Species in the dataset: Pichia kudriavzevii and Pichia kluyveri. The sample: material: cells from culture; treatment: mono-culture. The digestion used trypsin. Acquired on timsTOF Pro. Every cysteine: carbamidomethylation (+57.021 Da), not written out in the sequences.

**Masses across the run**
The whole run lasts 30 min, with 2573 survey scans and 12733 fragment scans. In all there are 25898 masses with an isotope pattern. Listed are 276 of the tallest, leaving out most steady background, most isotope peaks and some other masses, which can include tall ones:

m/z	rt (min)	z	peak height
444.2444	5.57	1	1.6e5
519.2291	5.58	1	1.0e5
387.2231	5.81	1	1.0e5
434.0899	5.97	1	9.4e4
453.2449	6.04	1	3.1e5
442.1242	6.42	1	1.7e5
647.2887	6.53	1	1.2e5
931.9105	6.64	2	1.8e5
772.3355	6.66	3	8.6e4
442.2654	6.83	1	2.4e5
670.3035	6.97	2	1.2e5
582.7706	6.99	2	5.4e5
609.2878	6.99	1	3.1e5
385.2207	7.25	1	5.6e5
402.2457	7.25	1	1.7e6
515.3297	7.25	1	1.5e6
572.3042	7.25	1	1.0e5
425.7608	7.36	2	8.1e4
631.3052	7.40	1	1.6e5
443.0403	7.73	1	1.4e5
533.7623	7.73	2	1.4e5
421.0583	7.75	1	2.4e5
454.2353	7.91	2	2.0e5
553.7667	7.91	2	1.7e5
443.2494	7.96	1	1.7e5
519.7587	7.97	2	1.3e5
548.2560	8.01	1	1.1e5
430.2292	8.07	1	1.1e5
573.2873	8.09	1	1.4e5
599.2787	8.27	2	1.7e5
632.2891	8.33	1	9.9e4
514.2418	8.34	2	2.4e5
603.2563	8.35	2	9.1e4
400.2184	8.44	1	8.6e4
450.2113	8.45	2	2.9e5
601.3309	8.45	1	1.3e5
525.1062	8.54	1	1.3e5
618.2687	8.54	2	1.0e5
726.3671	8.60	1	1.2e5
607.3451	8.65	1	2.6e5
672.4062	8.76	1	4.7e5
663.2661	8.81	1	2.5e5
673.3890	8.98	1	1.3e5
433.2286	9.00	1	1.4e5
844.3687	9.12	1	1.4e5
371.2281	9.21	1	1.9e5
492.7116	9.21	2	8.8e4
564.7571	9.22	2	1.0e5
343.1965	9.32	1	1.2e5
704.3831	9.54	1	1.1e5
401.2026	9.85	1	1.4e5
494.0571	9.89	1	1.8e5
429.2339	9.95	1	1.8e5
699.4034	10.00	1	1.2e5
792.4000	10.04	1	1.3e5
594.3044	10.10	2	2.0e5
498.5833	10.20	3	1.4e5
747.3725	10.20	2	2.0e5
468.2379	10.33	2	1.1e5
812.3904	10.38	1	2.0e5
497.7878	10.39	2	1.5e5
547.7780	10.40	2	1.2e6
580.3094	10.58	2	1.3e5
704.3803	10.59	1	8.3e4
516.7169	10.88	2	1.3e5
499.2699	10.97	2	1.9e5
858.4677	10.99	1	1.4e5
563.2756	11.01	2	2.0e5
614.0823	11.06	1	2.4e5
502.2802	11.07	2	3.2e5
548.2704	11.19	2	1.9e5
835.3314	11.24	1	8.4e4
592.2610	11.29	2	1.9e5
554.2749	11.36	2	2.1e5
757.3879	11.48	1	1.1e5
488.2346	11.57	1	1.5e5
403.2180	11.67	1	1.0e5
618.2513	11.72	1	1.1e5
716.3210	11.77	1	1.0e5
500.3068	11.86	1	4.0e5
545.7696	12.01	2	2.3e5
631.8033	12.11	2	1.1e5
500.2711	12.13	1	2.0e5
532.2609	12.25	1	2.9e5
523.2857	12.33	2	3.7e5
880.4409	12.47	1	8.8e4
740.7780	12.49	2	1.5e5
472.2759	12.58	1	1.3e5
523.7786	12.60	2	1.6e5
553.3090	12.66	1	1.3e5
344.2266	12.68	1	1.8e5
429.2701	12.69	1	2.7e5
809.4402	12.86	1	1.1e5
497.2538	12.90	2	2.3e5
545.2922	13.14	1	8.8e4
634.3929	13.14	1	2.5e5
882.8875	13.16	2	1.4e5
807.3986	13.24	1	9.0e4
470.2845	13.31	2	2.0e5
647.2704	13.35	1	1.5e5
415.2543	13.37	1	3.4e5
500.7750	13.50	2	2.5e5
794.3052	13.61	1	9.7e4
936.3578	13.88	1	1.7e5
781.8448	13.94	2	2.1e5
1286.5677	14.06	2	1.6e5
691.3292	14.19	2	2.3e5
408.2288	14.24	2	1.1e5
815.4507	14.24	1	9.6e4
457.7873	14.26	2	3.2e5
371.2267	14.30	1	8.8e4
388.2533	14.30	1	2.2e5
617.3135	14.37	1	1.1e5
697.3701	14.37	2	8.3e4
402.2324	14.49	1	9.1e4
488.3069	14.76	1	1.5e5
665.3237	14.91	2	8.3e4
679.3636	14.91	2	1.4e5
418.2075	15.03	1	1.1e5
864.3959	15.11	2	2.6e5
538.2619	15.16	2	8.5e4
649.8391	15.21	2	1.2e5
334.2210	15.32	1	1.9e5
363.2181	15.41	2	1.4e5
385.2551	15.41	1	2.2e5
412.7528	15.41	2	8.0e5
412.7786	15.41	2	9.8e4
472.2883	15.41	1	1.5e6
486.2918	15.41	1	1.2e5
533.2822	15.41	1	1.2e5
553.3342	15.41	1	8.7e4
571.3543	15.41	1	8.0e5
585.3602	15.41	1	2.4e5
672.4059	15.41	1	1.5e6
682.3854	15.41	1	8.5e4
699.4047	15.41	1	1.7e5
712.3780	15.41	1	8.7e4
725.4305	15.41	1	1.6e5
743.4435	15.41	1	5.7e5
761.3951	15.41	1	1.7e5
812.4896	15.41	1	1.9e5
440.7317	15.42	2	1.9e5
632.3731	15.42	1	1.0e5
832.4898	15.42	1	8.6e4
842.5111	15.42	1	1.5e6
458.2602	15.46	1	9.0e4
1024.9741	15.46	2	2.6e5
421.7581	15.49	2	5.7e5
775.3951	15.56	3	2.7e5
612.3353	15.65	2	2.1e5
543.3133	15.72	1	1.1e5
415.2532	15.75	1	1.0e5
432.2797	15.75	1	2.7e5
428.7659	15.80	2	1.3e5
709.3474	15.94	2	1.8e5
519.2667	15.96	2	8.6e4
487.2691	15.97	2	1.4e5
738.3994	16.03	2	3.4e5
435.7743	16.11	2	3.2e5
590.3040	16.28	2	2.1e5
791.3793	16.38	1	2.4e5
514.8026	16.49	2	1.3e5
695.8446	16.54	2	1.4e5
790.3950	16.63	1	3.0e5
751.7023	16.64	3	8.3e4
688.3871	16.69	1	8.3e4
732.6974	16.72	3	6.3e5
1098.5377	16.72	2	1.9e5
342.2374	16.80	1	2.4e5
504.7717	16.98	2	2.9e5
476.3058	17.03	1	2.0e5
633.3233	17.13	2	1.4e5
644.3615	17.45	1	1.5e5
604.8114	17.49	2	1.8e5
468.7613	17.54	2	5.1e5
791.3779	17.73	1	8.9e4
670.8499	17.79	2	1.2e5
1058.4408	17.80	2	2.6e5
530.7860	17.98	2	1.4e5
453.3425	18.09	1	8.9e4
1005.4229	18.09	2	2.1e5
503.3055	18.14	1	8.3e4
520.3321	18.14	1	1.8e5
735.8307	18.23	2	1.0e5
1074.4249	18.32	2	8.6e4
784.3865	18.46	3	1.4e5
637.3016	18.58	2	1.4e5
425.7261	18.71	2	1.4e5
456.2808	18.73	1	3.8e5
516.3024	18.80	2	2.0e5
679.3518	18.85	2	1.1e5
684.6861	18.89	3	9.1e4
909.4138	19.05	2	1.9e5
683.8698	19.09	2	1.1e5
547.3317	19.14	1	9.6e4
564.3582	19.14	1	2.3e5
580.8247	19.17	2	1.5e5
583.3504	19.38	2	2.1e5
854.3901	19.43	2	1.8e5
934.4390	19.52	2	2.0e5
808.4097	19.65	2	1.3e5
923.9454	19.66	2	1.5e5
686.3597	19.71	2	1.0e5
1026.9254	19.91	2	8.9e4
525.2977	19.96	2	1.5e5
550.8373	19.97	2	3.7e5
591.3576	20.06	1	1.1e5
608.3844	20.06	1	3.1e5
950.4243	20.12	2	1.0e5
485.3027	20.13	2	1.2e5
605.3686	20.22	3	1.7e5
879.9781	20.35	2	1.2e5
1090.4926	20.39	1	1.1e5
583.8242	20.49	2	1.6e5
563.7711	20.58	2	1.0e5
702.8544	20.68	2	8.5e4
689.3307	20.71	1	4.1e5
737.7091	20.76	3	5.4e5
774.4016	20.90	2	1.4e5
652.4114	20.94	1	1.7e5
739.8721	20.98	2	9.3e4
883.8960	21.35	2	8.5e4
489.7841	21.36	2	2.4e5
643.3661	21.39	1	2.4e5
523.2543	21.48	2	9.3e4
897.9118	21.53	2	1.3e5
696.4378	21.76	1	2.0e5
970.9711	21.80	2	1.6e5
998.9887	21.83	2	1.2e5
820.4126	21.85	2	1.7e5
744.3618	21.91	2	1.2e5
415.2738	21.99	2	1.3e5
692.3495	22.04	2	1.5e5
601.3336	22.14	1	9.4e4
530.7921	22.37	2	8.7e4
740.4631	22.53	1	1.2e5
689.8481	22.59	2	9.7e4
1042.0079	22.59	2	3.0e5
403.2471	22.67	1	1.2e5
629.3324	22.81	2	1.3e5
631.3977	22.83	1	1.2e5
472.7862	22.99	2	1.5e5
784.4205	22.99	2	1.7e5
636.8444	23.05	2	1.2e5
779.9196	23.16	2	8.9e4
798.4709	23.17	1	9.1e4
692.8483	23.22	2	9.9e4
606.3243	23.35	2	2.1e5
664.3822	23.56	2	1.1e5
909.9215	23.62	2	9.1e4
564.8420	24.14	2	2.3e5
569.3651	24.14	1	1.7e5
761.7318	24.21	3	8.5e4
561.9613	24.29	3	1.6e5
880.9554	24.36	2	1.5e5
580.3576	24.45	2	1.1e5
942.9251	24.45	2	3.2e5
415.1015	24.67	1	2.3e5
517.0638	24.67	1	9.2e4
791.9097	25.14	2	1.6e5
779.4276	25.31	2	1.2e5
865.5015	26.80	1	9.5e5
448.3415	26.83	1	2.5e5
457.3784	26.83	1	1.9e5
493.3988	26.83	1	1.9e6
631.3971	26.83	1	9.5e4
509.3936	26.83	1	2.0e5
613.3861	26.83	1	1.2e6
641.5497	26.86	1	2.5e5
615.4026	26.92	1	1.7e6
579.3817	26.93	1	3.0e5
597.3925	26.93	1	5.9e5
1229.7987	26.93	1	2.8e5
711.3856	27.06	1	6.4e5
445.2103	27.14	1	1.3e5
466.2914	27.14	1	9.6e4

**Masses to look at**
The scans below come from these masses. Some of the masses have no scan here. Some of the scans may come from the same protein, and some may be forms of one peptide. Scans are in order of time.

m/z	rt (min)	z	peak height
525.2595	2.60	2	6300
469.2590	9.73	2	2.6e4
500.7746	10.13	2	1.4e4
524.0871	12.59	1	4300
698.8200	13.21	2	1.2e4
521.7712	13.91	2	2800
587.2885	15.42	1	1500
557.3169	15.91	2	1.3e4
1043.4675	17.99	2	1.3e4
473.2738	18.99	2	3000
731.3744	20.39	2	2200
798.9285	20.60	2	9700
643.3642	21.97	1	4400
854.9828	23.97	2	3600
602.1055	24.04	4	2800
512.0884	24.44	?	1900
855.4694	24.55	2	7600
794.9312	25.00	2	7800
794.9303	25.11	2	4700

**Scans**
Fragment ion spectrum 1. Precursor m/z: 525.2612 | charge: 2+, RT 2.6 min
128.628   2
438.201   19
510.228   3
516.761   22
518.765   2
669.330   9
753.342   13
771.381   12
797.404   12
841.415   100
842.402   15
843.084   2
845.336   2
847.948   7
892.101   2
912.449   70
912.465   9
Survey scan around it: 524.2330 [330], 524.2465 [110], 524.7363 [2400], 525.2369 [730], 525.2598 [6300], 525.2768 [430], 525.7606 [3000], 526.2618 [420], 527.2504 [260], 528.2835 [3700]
Explained peaks:
669.330  y5
841.415  y7 +AT
912.449  y8 +A
438.201  b8^2
753.342  y6-NH3
Candidate: HAATHEVER
Probability: 90%
Lower-ranked matches: none in contention
Source protein: Indolepyruvate decarboxylase 6 (DAPK24_022430, A0AAV5R3A1)

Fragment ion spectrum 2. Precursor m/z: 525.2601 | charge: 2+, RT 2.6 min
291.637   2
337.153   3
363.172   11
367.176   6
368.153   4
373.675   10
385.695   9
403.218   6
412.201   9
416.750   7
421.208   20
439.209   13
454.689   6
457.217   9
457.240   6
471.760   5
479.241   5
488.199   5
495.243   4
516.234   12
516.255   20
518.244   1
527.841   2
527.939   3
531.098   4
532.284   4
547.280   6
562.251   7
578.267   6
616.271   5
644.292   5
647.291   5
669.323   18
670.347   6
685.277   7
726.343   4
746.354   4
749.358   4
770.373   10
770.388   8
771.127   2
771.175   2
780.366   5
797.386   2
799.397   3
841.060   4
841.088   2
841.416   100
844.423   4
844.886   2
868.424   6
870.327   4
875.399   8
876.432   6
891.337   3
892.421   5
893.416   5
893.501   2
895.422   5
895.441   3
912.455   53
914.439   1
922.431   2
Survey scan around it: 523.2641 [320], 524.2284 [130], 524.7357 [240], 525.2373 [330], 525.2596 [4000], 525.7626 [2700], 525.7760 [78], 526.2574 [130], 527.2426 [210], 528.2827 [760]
Same precursor as scan 1 and at about the same time. The peaks in common include scan 1's y5, y7 and y8.
Explained peaks:
669.323  y5
770.373  y6 +T
385.695  y6^2
841.416  y7 +A
421.208  y7^2
912.455  y8 +A
518.244  b5
647.291  b6 +E
746.354  b7 +V
373.675  b7^2
875.399  b8 +E
412.201  y7-H2O^2
895.422  y8-NH3
363.172  b4-H2O
516.255  precursor-H2O^2
368.153  internal THE
Candidate: HAATHEVER
Probability: 99%
Lower-ranked matches: none in contention
Source protein: Indolepyruvate decarboxylase 6 (DAPK24_022430, A0AAV5R3A1)

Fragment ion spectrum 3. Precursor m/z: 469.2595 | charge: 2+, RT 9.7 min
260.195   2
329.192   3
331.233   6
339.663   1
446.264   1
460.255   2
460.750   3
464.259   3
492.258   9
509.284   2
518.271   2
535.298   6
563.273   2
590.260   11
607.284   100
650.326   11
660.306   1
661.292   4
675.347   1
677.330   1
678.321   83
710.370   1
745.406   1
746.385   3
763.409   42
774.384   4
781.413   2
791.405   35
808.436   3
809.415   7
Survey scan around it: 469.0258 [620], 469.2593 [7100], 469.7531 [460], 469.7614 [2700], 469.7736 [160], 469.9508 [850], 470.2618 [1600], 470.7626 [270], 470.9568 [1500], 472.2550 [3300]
Explained peaks:
260.195  y2 +LK
331.233  y3 +A
446.264  y4 +D
710.370  y6 +TY
781.413  y7 +A
329.192  b3 +RAT
492.258  b4 +Y
607.284  b5 +D
678.321  b6 +A
339.663  b6^2
791.405  b7 +L
763.409  y7-H2O
590.260  b5-NH3
660.306  b6-H2O
661.292  b6-NH3
774.384  b7-NH3
464.259  a4
650.326  a6
460.255  precursor-H2O^2
460.750  precursor-NH3^2
Candidate: RATYDALK
Probability: 99%
Lower-ranked matches: none in contention
Source protein: Indolepyruvate decarboxylase 6 (DAPK24_022430, A0AAV5R3A1)

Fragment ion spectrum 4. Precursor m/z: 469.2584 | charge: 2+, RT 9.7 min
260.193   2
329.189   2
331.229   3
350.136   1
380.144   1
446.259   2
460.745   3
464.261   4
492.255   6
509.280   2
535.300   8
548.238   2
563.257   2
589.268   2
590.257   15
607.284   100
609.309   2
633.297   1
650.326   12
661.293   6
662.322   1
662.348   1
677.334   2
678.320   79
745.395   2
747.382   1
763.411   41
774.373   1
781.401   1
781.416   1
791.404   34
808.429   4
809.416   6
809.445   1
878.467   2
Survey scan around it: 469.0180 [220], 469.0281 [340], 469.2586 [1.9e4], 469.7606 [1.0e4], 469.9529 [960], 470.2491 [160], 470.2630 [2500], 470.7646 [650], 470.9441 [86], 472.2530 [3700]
Same precursor as scan 3 and at about the same time. Recurring here: that scan's b4, b5, b6, b7, y2, y3, y4 and y7.
Explained peaks:
260.193  y2 +LK
331.229  y3 +A
446.259  y4 +D
781.416  y7 +ATY
329.189  b3 +RAT
492.255  b4 +Y
607.284  b5 +D
678.320  b6 +A
791.404  b7 +L
763.411  y7-H2O
589.268  b5-H2O
590.257  b5-NH3
661.293  b6-NH3
774.373  b7-NH3
464.261  a4
650.326  a6
460.745  precursor-NH3^2
350.136  internal YDA
380.144  internal TYD
Candidate: RATYDALK
Probability: 99%
Lower-ranked matches: none in contention
Source protein: Indolepyruvate decarboxylase 6 (DAPK24_022430, A0AAV5R3A1)

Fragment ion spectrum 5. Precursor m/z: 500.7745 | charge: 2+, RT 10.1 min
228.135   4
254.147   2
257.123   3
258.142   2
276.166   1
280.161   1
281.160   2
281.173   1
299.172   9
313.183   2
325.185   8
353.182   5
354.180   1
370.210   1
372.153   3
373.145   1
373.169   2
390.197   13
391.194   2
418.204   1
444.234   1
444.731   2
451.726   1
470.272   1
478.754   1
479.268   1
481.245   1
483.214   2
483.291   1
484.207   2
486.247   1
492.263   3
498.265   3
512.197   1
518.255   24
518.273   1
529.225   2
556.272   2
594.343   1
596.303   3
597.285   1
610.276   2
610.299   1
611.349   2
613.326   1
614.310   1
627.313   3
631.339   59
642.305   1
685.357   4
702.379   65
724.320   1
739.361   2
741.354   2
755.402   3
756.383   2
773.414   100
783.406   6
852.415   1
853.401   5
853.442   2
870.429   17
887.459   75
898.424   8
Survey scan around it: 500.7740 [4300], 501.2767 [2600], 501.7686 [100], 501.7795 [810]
Explained peaks:
390.197  y3 +NEK
518.255  y4 +Q
631.339  y5 +L
702.379  y6 +A
773.414  y7 +A
887.459  y8 +N
444.234  y8^2
228.135  b2 +IN
299.172  b3 +A
370.210  b4 +A
483.291  b5 +L
611.349  b6 +Q
258.142  y2-H2O
373.169  y3-NH3
613.326  y5-H2O
614.310  y5-NH3
685.357  y6-NH3
755.402  y7-H2O
756.383  y7-NH3
870.429  y8-NH3
281.160  b3-H2O
353.182  b4-NH3
492.263  precursor-NH3^2
257.123  internal NAA
372.153  internal QNE
Candidate: INAALQNEK
Probability: 99%
Lower-ranked matches: none in contention
Source protein: Indolepyruvate decarboxylase 6 (DAPK24_022430, A0AAV5R3A1)

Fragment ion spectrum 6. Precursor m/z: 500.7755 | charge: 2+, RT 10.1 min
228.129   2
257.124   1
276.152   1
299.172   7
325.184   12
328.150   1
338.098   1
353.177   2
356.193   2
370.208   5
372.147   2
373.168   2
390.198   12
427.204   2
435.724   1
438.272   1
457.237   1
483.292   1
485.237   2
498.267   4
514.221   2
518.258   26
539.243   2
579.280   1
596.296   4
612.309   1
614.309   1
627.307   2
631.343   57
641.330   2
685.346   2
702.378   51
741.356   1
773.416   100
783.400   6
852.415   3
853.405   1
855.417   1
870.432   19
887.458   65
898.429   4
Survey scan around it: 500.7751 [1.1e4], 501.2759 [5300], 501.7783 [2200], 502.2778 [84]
The same precursor as scan 5 and at about the same time. Recurring here: scan 5's b4, b5, y3, y4, y5, y6, y7 and y8.
Explained peaks:
276.152  y2 +EK
390.198  y3 +N
518.258  y4 +Q
631.343  y5 +L
702.378  y6 +A
773.416  y7 +A
887.458  y8 +N
299.172  b3 +INA
370.208  b4 +A
483.292  b5 +L
373.168  y3-NH3
614.309  y5-NH3
685.346  y6-NH3
870.432  y8-NH3
435.724  y8-NH3^2
257.124  internal NAA
356.193  internal LQN
485.237  internal LQNE
Candidate: INAALQNEK
Probability: 99%
Lower-ranked matches: none in contention
Source protein: Indolepyruvate decarboxylase 6 (DAPK24_022430, A0AAV5R3A1)

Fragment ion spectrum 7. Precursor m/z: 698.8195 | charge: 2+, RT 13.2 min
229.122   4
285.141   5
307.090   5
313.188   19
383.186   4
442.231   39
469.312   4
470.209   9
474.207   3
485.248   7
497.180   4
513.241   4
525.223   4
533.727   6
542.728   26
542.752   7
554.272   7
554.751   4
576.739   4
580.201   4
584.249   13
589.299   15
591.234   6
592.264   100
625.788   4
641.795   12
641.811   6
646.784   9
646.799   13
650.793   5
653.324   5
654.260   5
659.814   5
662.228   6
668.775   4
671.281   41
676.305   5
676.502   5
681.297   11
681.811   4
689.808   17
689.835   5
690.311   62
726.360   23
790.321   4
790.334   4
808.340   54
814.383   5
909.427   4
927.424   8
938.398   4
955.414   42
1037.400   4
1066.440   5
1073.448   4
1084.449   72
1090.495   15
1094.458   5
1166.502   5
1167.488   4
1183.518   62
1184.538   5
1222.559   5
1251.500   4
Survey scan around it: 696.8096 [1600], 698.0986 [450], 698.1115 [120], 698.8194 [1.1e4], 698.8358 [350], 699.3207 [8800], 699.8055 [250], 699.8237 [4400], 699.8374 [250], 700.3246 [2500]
Explained peaks:
470.209  y3 +YCK
584.249  y4 +N
671.281  y5 +S
808.340  y6 +H
955.414  y7 +F
1084.449  y8 +E
542.728  y8^2
1183.518  y9 +V
592.264  y9^2
641.795  y10^2 +V
313.188  b3 +NVV
442.231  b4 +E
589.299  b5 +F
726.360  b6 +H
927.424  b8 +SN
1090.495  b9 +Y
654.260  y5-NH3
790.334  y6-H2O
1066.440  y8-H2O
533.727  y8-H2O^2
1166.502  y9-NH3
909.427  b8-H2O
689.808  precursor-H2O^2
690.311  precursor-NH3^2
Candidate: NVVEFHSNYCK
Probability: 99%
Lower-ranked matches: none in contention
Source protein: Indolepyruvate decarboxylase 6 (DAPK24_022430, A0AAV5R3A1)

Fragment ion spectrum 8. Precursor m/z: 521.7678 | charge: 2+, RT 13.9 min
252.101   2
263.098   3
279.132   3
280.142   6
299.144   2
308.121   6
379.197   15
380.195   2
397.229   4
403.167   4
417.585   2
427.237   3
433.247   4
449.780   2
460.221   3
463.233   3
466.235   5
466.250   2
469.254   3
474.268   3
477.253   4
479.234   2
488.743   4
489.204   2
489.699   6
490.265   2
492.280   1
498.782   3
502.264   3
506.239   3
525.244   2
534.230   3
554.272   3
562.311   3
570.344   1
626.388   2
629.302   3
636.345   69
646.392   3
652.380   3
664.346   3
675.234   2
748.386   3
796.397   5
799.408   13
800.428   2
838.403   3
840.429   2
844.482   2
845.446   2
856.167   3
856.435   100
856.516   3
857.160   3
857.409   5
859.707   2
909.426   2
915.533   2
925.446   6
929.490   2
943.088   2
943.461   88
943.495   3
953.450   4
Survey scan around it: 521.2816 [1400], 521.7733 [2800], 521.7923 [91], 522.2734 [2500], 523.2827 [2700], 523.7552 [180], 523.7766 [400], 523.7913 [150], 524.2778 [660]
Explained peaks:
466.235  y3 +YQR
636.345  y5 +LG
799.408  y6 +Y
856.435  y7 +G
943.461  y8 +S
506.239  y4-NH3
925.446  y8-H2O
463.233  y8-H2O^2
502.264  b5-H2O
308.121  internal SGY
Candidate: VSGYLGYQR
Probability: 99%
Lower-ranked matches: none in contention
Source protein: Uncharacterized protein (DAPK24_012320, A0AAV5R076)

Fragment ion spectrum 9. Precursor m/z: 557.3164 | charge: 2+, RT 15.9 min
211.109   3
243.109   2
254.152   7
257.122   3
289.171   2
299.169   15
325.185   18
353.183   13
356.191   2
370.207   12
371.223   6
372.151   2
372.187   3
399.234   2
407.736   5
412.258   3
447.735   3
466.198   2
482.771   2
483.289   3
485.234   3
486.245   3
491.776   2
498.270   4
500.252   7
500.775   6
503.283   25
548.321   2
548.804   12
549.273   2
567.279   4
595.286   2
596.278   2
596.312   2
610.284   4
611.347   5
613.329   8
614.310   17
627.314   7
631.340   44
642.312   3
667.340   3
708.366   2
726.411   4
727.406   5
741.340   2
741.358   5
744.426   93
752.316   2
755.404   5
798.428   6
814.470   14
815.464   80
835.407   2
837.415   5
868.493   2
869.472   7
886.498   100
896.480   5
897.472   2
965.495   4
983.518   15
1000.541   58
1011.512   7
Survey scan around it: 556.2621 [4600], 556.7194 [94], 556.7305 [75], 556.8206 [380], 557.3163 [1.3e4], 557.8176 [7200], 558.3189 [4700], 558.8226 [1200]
Compared with scan 6, this peptide measures about 113.08 Da heavier. Recurring here: that scan's b3, b4 and b5. Moved by the same mass: scan 6's y3 to 503.283 (y4 here), y4 to 631.340 (y5 here), y5 to 744.426 (y6 here), y6 to 815.464 (y7 here), y7 to 886.498 (y8 here).
Explained peaks:
503.283  y4
631.340  y5 +Q
744.426  y6 +L
815.464  y7 +A
886.498  y8 +A
1000.541  y9 +N
500.775  y9^2
299.169  b3 +INA
370.207  b4 +A
483.289  b5 +L
611.347  b6 +Q
491.776  b9^2 +NEK
371.223  y3-H2O
613.329  y5-H2O
614.310  y5-NH3
726.411  y6-H2O
727.406  y6-NH3
798.428  y7-NH3
399.234  y7-H2O^2
868.493  y8-H2O
869.472  y8-NH3
983.518  y9-NH3
211.109  b2-NH3
353.183  b4-NH3
708.366  b7-NH3
837.415  b8-NH3
965.495  b9-NH3
548.804  precursor-NH3^2
243.109  internal QN
257.122  internal NAA
356.191  internal LQN
372.151  internal QNE
372.187  internal NEK
485.234  internal LQNE
Candidate: INAALQNEKL
Probability: 99%
Lower-ranked matches: none in contention
Source protein: Indolepyruvate decarboxylase 6 (DAPK24_022430, A0AAV5R3A1)

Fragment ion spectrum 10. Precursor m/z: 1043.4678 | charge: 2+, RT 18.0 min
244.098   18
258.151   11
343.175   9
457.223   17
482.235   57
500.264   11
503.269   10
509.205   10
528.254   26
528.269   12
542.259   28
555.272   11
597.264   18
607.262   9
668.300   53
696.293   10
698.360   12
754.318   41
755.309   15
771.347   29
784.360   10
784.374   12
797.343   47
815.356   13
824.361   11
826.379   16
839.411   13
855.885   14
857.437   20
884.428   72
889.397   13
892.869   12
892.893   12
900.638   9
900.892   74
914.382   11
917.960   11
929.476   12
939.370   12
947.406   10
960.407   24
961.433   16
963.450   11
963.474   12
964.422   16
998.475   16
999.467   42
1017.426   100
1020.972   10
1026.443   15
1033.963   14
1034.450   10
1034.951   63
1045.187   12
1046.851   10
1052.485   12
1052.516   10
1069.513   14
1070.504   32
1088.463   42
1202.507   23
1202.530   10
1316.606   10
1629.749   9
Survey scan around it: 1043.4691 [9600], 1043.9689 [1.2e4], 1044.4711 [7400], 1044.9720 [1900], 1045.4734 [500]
Explained peaks:
482.235  y4
597.264  y5 +D
668.300  y6 +A
797.343  y7 +E
960.407  y8 +Y
1017.426  y9 +G
1088.463  y10 +A
1202.507  y11 +N
815.356  y15^2
900.892  y17^2 +GN
343.175  b3 +WVG
457.223  b4 +N
528.254  b5 +A
771.347  b7 +NE
884.428  b8 +L
998.475  b9 +N
1069.513  b10 +A
754.318  b7-NH3
1052.485  b10-NH3
500.264  a5
1034.450  precursor-H2O^2
1034.951  precursor-NH3^2
Candidate: WVGNANELNAGYEADGYSR
Probability: 99%
Lower-ranked matches: none in contention
Source protein: Indolepyruvate decarboxylase 6 (DAPK24_022430, A0AAV5R3A1)

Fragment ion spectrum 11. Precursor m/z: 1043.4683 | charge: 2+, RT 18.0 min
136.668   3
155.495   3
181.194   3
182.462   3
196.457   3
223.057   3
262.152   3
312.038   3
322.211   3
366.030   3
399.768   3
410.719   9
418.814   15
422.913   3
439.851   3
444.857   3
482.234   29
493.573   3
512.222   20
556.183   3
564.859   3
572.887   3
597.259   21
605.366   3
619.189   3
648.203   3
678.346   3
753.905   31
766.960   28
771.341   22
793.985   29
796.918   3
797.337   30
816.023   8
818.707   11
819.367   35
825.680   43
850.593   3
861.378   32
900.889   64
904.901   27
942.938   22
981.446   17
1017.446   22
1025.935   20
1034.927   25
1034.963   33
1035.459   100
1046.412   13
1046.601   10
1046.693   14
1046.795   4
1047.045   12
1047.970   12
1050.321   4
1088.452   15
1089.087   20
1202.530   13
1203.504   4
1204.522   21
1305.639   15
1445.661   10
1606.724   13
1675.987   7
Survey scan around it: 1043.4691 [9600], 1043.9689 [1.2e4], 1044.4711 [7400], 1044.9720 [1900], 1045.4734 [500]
Same precursor as scan 10 and at about the same time. The peaks in common include scan 10's b7, y4, y5, y7, y10 and y17^2.
Explained peaks:
262.152  y2 +SR
482.234  y4 +GY
597.259  y5 +D
797.337  y7 +EA
1088.452  y10 +AGY
900.889  y17^2
771.341  b7
981.446  b9-NH3
1034.963  precursor-NH3^2
Candidate: WVGNANELNAGYEADGYSR
Probability: 99%
Lower-ranked matches: none in contention
Source protein: Indolepyruvate decarboxylase 6 (DAPK24_022430, A0AAV5R3A1)

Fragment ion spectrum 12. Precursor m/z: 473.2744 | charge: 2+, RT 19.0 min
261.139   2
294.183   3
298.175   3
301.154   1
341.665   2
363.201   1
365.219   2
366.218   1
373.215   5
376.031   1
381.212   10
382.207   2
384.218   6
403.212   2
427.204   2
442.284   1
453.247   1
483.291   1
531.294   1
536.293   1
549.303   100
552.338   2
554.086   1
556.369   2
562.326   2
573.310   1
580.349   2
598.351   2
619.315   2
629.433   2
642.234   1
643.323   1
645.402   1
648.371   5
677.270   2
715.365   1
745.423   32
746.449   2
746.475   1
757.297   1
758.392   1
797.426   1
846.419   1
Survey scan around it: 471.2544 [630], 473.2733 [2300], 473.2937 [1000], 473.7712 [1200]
Explained peaks:
294.183  y2 +KF
381.212  y3 +S
549.303  y5 +PA
648.371  y6 +V
745.423  y7 +P
373.215  y7^2
298.175  b3 +SLP
363.201  y3-H2O
531.294  y5-H2O
365.219  internal PVPA
580.349  internal PVPASK
Candidate: SLPVPASKF
Probability: 99%
Lower-ranked matches: none in contention
Source protein: Indolepyruvate decarboxylase 6 (DAPK24_022430, A0AAV5R3A1)

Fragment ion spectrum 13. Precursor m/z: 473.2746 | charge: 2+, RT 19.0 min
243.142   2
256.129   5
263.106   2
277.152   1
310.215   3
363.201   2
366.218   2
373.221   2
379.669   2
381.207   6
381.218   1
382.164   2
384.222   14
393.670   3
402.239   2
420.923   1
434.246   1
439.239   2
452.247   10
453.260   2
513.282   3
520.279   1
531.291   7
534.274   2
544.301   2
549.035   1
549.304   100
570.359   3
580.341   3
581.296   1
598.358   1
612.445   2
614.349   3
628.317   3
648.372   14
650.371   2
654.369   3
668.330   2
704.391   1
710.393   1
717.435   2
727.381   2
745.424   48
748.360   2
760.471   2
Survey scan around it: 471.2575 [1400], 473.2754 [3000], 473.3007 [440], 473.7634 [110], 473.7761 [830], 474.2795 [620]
Same precursor as scan 12 and at about the same time. Shared peaks include that scan's y3, y5, y6, y7 and y7^2.
Explained peaks:
381.218  y3 +SKF
452.247  y4 +A
549.304  y5 +P
648.372  y6 +V
745.424  y7 +P
373.221  y7^2
277.152  y2-NH3
363.201  y3-H2O
434.246  y4-H2O
531.291  y5-H2O
256.129  internal PAS
310.215  internal LPV
384.222  internal PASK
Candidate: SLPVPASKF
Probability: 99%
Lower-ranked matches: none in contention
Source protein: Indolepyruvate decarboxylase 6 (DAPK24_022430, A0AAV5R3A1)

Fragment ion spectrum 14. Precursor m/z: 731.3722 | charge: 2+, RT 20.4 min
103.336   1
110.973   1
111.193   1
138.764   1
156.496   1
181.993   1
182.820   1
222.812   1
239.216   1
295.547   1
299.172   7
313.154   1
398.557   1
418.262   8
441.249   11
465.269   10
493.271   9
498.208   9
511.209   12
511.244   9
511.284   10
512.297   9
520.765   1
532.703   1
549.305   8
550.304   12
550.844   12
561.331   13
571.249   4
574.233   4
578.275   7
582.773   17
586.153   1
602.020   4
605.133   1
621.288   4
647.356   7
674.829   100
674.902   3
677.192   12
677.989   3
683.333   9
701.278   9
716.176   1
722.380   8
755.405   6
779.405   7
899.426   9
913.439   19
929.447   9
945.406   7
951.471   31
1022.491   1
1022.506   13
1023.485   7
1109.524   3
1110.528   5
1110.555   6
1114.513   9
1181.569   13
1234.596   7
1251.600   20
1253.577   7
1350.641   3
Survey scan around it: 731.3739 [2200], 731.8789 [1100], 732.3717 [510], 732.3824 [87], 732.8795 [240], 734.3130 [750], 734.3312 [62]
Explained peaks:
418.262  y4
549.305  y5 +M
779.405  y7 +MV
1022.506  y10 +AGD
1109.524  y11 +S
1251.600  y13 +AA
674.829  y14^2 +P
511.284  b6
683.333  b8 +GD
913.439  b10 +MV
493.271  b6-H2O
Candidate: LPAASAGDMVMATVK
Probability: 99%
Lower-ranked matches: none in contention
Source protein: 60S ribosomal protein L23-B (C5L36_0E02020, A0A2U9R9J5)

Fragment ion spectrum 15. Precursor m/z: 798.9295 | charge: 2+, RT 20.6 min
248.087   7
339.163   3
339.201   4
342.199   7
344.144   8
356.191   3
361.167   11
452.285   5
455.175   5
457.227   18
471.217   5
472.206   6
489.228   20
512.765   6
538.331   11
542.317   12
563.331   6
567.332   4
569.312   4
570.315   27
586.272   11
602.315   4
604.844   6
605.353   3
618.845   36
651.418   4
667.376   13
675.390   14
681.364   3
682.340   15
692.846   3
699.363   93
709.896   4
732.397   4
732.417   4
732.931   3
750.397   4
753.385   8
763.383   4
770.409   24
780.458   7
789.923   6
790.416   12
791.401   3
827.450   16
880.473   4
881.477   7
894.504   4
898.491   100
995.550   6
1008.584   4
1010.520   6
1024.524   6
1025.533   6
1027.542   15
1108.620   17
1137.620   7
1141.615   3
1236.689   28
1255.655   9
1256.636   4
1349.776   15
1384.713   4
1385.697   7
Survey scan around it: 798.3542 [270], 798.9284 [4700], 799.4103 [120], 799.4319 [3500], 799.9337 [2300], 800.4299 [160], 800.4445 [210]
Explained peaks:
248.087  y2 +ND
361.167  y3 +I
489.228  y4 +Q
602.315  y5 +L
770.409  y7 +AP
1027.542  y9 +EK
1255.655  y11 +DL
1384.713  y12 +E
692.846  y12^2
342.199  b3 +VIE
457.227  b4 +D
570.315  b5 +L
699.363  b6 +E
827.450  b7 +K
898.491  b8 +A
995.550  b9 +P
1108.620  b10 +L
1236.689  b11 +Q
618.845  b11^2
1349.776  b12 +I
675.390  b12^2
732.417  b13^2 +N
344.144  y3-NH3
471.217  y4-H2O
472.206  y4-NH3
681.364  y6-H2O
682.340  y6-NH3
753.385  y7-NH3
1010.520  y9-NH3
880.473  b8-H2O
881.477  b8-NH3
542.317  a5
789.923  precursor-H2O^2
790.416  precursor-NH3^2
339.201  internal PLQ
356.191  internal QIN
452.285  internal PLQI
Candidate: VIEDLEKAPLQIND
Probability: 99%
Lower-ranked matches: none in contention
Source protein: Indolepyruvate decarboxylase 6 (DAPK24_022430, A0AAV5R3A1)

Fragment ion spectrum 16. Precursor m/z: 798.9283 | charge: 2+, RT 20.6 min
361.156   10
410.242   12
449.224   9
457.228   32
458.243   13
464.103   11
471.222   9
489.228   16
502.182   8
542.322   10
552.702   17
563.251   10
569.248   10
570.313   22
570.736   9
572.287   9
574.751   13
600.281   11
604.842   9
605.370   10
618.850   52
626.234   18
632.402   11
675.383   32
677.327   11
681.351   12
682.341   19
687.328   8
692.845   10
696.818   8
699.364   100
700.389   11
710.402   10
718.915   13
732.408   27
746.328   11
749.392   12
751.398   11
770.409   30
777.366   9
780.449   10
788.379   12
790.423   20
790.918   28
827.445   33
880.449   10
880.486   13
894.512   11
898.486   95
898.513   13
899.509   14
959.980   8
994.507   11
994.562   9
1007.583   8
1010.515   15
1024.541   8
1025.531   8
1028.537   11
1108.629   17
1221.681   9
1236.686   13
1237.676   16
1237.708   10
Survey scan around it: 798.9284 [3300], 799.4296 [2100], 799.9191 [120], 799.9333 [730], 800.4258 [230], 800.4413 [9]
The same precursor as scan 15 and at about the same time. Shared peaks include scan 15's b10, b11, b11^2, b12^2, b13^2, y4, y7 and y12^2.
Explained peaks:
489.228  y4
770.409  y7 +APL
692.845  y12^2
749.392  y13^2 +I
457.228  b4
570.313  b5 +L
699.364  b6 +E
827.445  b7 +K
898.486  b8 +A
1108.629  b10 +PL
1236.686  b11 +Q
618.850  b11^2
675.383  b12^2 +I
732.408  b13^2 +N
471.222  y4-H2O
682.341  y6-NH3
1010.515  y9-NH3
681.351  b6-H2O
880.486  b8-H2O
790.423  precursor-NH3^2
410.242  internal APLQ
790.918  precursor-NH3^2 M+1
Candidate: VIEDLEKAPLQIND
Probability: 99%
Lower-ranked matches: none in contention
Source protein: Indolepyruvate decarboxylase 6 (DAPK24_022430, A0AAV5R3A1)

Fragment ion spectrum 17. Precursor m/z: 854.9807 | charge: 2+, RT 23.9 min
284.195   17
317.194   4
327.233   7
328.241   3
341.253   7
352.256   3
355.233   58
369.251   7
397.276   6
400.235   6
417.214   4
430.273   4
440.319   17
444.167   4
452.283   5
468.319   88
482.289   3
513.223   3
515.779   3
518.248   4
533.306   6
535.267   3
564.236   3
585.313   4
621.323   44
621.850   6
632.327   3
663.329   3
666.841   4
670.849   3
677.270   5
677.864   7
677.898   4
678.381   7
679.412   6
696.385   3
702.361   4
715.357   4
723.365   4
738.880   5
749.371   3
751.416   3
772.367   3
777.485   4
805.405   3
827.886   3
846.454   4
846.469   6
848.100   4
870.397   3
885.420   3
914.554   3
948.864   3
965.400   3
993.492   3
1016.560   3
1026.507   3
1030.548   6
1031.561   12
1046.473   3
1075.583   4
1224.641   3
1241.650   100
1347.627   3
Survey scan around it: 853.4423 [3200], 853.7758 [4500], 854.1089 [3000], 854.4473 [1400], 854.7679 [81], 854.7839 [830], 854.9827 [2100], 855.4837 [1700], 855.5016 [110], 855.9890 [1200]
Explained peaks:
533.306  y5
846.469  y8 +DVV
1030.548  y10 +PS
515.779  y10^2
1241.650  y12 +PN
621.323  y12^2
677.864  y13^2 +I
284.195  b3 +VIA
355.233  b4 +A
468.319  b5 +I
679.412  b7 +PN
1224.641  y12-NH3
440.319  a5
369.251  internal IAAI
Candidate: VIAAIPNPSDVVAISSR
Probability: 90%
Lower-ranked matches: none in contention
Source protein: Small ribosomal subunit protein uS2 (RPS0, A0AAV5R650)

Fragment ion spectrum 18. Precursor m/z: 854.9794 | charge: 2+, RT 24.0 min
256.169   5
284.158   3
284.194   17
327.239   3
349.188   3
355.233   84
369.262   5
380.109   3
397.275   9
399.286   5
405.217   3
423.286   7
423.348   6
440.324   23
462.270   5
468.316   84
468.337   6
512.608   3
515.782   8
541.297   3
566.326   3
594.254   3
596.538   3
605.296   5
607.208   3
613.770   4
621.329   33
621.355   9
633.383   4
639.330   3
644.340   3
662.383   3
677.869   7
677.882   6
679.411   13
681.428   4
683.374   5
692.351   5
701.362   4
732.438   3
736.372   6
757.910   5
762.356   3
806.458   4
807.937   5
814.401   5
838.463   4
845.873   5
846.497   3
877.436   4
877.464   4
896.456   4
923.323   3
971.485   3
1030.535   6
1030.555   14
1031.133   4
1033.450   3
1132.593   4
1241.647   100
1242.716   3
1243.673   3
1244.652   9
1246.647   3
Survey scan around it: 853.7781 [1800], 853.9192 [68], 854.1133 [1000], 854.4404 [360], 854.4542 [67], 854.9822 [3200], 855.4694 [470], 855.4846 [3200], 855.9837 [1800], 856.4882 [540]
The same precursor as scan 17 and at about the same time. The peaks in common include that scan's b4, b5, b7, y10, y10^2, y12, y12^2 and y13^2.
Explained peaks:
349.188  y3 +SSR
462.270  y4 +I
1030.555  y10
515.782  y10^2
1241.647  y12 +PN
621.329  y12^2
677.869  y13^2 +I
284.194  b3 +VIA
355.233  b4 +A
468.316  b5 +I
679.411  b7 +PN
662.383  b7-NH3
327.239  a4
440.324  a5
Candidate: VIAAIPNPSDVVAISSR
Probability: 90%
Lower-ranked matches: none in contention
Source protein: Small ribosomal subunit protein uS2 (RPS0, A0AAV5R650)

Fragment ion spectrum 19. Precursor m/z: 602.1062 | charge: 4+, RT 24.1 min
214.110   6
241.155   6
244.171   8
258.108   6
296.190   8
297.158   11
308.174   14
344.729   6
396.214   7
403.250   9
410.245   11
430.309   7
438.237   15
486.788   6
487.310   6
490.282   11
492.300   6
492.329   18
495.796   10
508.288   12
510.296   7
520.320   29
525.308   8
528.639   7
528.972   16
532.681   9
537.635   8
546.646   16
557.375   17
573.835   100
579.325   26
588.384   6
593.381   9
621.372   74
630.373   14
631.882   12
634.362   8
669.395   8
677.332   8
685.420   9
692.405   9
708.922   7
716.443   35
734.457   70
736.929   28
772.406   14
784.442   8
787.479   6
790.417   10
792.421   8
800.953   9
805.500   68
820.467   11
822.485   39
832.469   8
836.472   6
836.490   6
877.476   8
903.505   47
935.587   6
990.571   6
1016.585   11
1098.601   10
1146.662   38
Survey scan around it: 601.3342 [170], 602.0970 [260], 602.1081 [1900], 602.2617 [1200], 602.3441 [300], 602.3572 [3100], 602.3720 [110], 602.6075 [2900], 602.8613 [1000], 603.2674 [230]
Explained peaks:
557.375  y5
685.420  y6 +Q
822.485  y7 +H
525.308  y9^2 +NI
736.929  y14^2
800.953  y15^2 +Q
836.472  y16^2 +A
520.320  b5
621.372  b6 +T
734.457  b7 +I
805.500  b8 +A
403.250  b8^2
990.571  b10 +QG
495.796  b10^2
1146.662  b12 +GV
573.835  b12^2
630.373  b13^2 +L
716.443  b7-H2O
787.479  b8-H2O
486.788  b10-H2O^2
1016.585  b20-NH3^2
492.329  a5
308.174  internal LGH
677.332  internal PNIHQS
Candidate: LLGHVTIAQGGVLPNIHQSLLPK
Probability: 99%
Lower-ranked matches: none in contention
Source protein: Histone H2A (BOH78_0840, A0A099P1W7)

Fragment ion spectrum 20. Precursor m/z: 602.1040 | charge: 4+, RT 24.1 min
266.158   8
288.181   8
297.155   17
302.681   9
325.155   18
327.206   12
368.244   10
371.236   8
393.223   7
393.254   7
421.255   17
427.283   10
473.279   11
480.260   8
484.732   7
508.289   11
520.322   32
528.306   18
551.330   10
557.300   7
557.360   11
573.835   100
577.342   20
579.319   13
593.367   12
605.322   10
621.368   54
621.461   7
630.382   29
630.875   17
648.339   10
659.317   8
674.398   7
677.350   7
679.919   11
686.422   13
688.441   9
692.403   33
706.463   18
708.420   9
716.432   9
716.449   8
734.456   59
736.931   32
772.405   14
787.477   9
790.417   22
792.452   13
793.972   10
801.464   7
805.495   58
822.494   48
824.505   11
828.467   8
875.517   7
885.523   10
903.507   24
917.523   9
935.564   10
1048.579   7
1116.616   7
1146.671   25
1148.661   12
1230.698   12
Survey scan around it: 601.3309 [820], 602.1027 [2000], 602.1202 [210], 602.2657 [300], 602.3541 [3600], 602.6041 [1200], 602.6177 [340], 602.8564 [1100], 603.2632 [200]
Same precursor as scan 19 and at about the same time. Recurring here: scan 19's b6, b7, b8, b12, b12^2, b13^2, y7 and y14^2.
Explained peaks:
557.360  y5
822.494  y7 +HQ
935.564  y8 +I
679.919  y12^2
708.420  y13^2 +G
736.931  y14^2 +G
421.255  b4
520.322  b5 +V
621.368  b6 +T
734.456  b7 +I
805.495  b8 +A
1146.671  b12
573.835  b12^2
630.382  b13^2 +L
792.452  b16^2 +PNI
716.449  b7-H2O
787.477  b8-H2O
706.463  a7
Candidate: LLGHVTIAQGGVLPNIHQSLLPK
Probability: 99%
Lower-ranked matches: none in contention
Source protein: Histone H2A (BOH78_0840, A0A099P1W7)

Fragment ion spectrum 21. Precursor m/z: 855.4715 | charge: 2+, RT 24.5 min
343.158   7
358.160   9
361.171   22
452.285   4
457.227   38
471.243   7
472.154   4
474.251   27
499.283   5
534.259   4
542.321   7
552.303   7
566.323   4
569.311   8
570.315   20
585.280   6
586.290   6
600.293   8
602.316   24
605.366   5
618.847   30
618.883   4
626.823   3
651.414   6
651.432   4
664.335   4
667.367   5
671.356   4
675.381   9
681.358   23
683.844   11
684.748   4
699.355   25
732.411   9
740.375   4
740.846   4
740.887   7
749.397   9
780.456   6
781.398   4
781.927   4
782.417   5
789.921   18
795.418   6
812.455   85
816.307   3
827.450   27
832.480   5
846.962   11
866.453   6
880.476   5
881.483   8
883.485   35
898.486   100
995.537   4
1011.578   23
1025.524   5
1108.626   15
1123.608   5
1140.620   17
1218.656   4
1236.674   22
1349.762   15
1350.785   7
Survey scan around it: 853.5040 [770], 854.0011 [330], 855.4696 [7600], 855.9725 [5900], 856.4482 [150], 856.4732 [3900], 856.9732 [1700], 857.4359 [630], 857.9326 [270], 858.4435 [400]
Compared with scan 15, this peptide measures about 113.08 Da heavier. Recurring here: that scan's b8, b9, b10, b11, b11^2, b12, b12^2 and b13^2. Moved by the same mass: scan 15's y2 to 361.171 (y3 here), y3 to 474.251 (y4 here), y4 to 602.316 (y5 here), y7 to 883.485 (y8 here), y9 to 1140.620 (y10 here).
Explained peaks:
361.171  y3 +NDL
474.251  y4 +I
602.316  y5 +Q
812.455  y7 +PL
883.485  y8 +A
1011.578  y9 +K
1140.620  y10 +E
749.397  y13^2 +EDL
457.227  b4
570.315  b5 +L
699.355  b6 +E
827.450  b7 +K
898.486  b8 +A
995.537  b9 +P
1108.626  b10 +L
1236.674  b11 +Q
618.847  b11^2
1349.762  b12 +I
675.381  b12^2
732.411  b13^2 +N
789.921  b14^2 +D
343.158  y3-H2O
585.280  y5-NH3
795.418  y7-NH3
866.453  y8-NH3
1123.608  y10-NH3
740.375  y13-H2O^2
740.887  y13-NH3^2
552.303  b5-H2O
681.358  b6-H2O
880.476  b8-H2O
1218.656  b11-H2O
781.398  b14-NH3^2
542.321  a5
671.356  a6
846.962  precursor-NH3^2
358.160  internal IED
452.285  internal PLQI
471.243  internal IEDL
Candidate: VIEDLEKAPLQINDL
Probability: 99%
Lower-ranked matches: none in contention
Source protein: Indolepyruvate decarboxylase 6 (DAPK24_022430, A0AAV5R3A1)

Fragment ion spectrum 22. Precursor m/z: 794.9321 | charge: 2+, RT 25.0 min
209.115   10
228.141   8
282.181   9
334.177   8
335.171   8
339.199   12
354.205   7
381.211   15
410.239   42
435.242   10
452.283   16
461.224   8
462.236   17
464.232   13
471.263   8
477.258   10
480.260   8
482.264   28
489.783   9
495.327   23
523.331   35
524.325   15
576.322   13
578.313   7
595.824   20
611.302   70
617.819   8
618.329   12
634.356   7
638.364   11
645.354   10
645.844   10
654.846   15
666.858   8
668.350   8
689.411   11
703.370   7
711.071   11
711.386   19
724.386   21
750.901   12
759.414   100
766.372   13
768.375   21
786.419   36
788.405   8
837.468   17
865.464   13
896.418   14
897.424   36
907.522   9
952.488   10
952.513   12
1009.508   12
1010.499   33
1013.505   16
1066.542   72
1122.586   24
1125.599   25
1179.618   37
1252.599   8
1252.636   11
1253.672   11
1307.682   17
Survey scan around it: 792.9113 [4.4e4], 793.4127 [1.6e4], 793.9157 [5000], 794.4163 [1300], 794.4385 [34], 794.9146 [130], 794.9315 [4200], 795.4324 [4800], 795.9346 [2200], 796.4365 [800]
Explained peaks:
381.211  y3 +AYK
482.264  y4 +T
611.302  y5 +E
724.386  y6 +I
837.468  y7 +L
952.488  y8 +D
1066.542  y9 +N
1179.618  y10 +I
1307.682  y11 +Q
759.414  y13^2 +PL
282.181  b3 +APL
410.239  b4 +Q
523.331  b5 +I
865.464  b8 +NDL
750.901  y13-NH3^2
495.327  a5
786.419  precursor-NH3^2
452.283  internal PLQI
Candidate: APLQINDLIETAYK
Probability: 99%
Lower-ranked matches: none in contention
Source protein: Indolepyruvate decarboxylase 6 (DAPK24_022430, A0AAV5R3A1)

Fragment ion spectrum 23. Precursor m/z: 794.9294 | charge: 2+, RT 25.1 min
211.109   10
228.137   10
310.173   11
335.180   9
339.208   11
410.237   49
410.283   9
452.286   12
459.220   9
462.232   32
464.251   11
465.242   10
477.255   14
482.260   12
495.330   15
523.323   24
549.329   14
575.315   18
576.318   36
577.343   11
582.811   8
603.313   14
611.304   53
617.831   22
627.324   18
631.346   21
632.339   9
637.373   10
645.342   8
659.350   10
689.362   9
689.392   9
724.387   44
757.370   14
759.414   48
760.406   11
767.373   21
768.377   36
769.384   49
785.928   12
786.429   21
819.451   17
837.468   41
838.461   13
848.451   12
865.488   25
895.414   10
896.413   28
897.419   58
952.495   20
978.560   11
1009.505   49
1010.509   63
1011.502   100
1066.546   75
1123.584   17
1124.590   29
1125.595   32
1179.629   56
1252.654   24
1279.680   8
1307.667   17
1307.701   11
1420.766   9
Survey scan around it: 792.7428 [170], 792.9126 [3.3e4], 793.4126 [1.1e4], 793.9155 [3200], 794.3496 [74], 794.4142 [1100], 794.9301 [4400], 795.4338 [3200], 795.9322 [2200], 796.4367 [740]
The same precursor as scan 22 and at about the same time. The peaks in common include that scan's y5, y6, y7, y8, y9, y10, y11 and y13^2.
Explained peaks:
310.173  y2 +YK
482.260  y4 +TA
611.304  y5 +E
724.387  y6 +I
837.468  y7 +L
952.495  y8 +D
1066.546  y9 +N
1179.629  y10 +I
1307.701  y11 +Q
1420.766  y12 +L
759.414  y13^2 +P
410.237  b4
523.323  b5 +I
637.373  b6 +N
865.488  b8 +DL
978.560  b9 +I
1279.680  b12 +ETA
464.251  y4-H2O
465.242  y4-NH3
819.451  y7-H2O
645.342  y11-H2O^2
848.451  b8-NH3
495.330  a5
785.928  precursor-H2O^2
786.429  precursor-NH3^2
452.286  internal PLQI
Candidate: APLQINDLIETAYK
Probability: 99%
Lower-ranked matches: none in contention
Source protein: Indolepyruvate decarboxylase 6 (DAPK24_022430, A0AAV5R3A1)

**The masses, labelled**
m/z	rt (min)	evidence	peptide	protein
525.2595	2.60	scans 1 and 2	HAATHEVER	Indolepyruvate decarboxylase 6 (A0AAV5R3A1)
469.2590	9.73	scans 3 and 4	RATYDALK	Indolepyruvate decarboxylase 6 (A0AAV5R3A1)
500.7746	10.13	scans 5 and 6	INAALQNEK	Indolepyruvate decarboxylase 6 (A0AAV5R3A1)
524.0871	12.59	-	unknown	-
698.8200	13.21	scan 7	NVVEFHSNYCK	Indolepyruvate decarboxylase 6 (A0AAV5R3A1)
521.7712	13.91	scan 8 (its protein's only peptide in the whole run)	VSGYLGYQR	Uncharacterized protein (A0AAV5R076) (rests on one peptide)
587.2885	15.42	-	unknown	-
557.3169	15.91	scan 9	INAALQNEKL	Indolepyruvate decarboxylase 6 (A0AAV5R3A1)
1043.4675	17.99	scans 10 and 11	WVGNANELNAGYEADGYSR	Indolepyruvate decarboxylase 6 (A0AAV5R3A1)
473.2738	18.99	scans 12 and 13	SLPVPASKF	Indolepyruvate decarboxylase 6 (A0AAV5R3A1)
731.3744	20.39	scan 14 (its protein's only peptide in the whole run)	LPAASAGDMVMATVK	60S ribosomal protein L23-B (A0A2U9R9J5) (rests on one peptide)
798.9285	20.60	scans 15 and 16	VIEDLEKAPLQIND	Indolepyruvate decarboxylase 6 (A0AAV5R3A1)
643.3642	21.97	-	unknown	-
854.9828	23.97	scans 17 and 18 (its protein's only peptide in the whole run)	VIAAIPNPSDVVAISSR	RPS0 (rests on one peptide)
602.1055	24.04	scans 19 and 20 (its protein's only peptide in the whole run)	LLGHVTIAQGGVLPNIHQSLLPK	Histone H2A (A0A099P1W7) (rests on one peptide)
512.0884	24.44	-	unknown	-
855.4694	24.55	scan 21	VIEDLEKAPLQINDL	Indolepyruvate decarboxylase 6 (A0AAV5R3A1)
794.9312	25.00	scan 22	APLQINDLIETAYK	Indolepyruvate decarboxylase 6 (A0AAV5R3A1)
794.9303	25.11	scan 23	APLQINDLIETAYK	Indolepyruvate decarboxylase 6 (A0AAV5R3A1)

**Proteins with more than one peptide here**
- Scans 1, 2, 3, 4, 5, 6, 7, 9, 10, 11, 12, 13, 15, 16, 21, 22 and 23: 10 peptides of Indolepyruvate decarboxylase 6 (DAPK24_022430, A0AAV5R3A1). These scans cover residues 45-63, 138-158, 226-234, 306-316, 319-326, 334-343 and 347-355 of its 572 residues.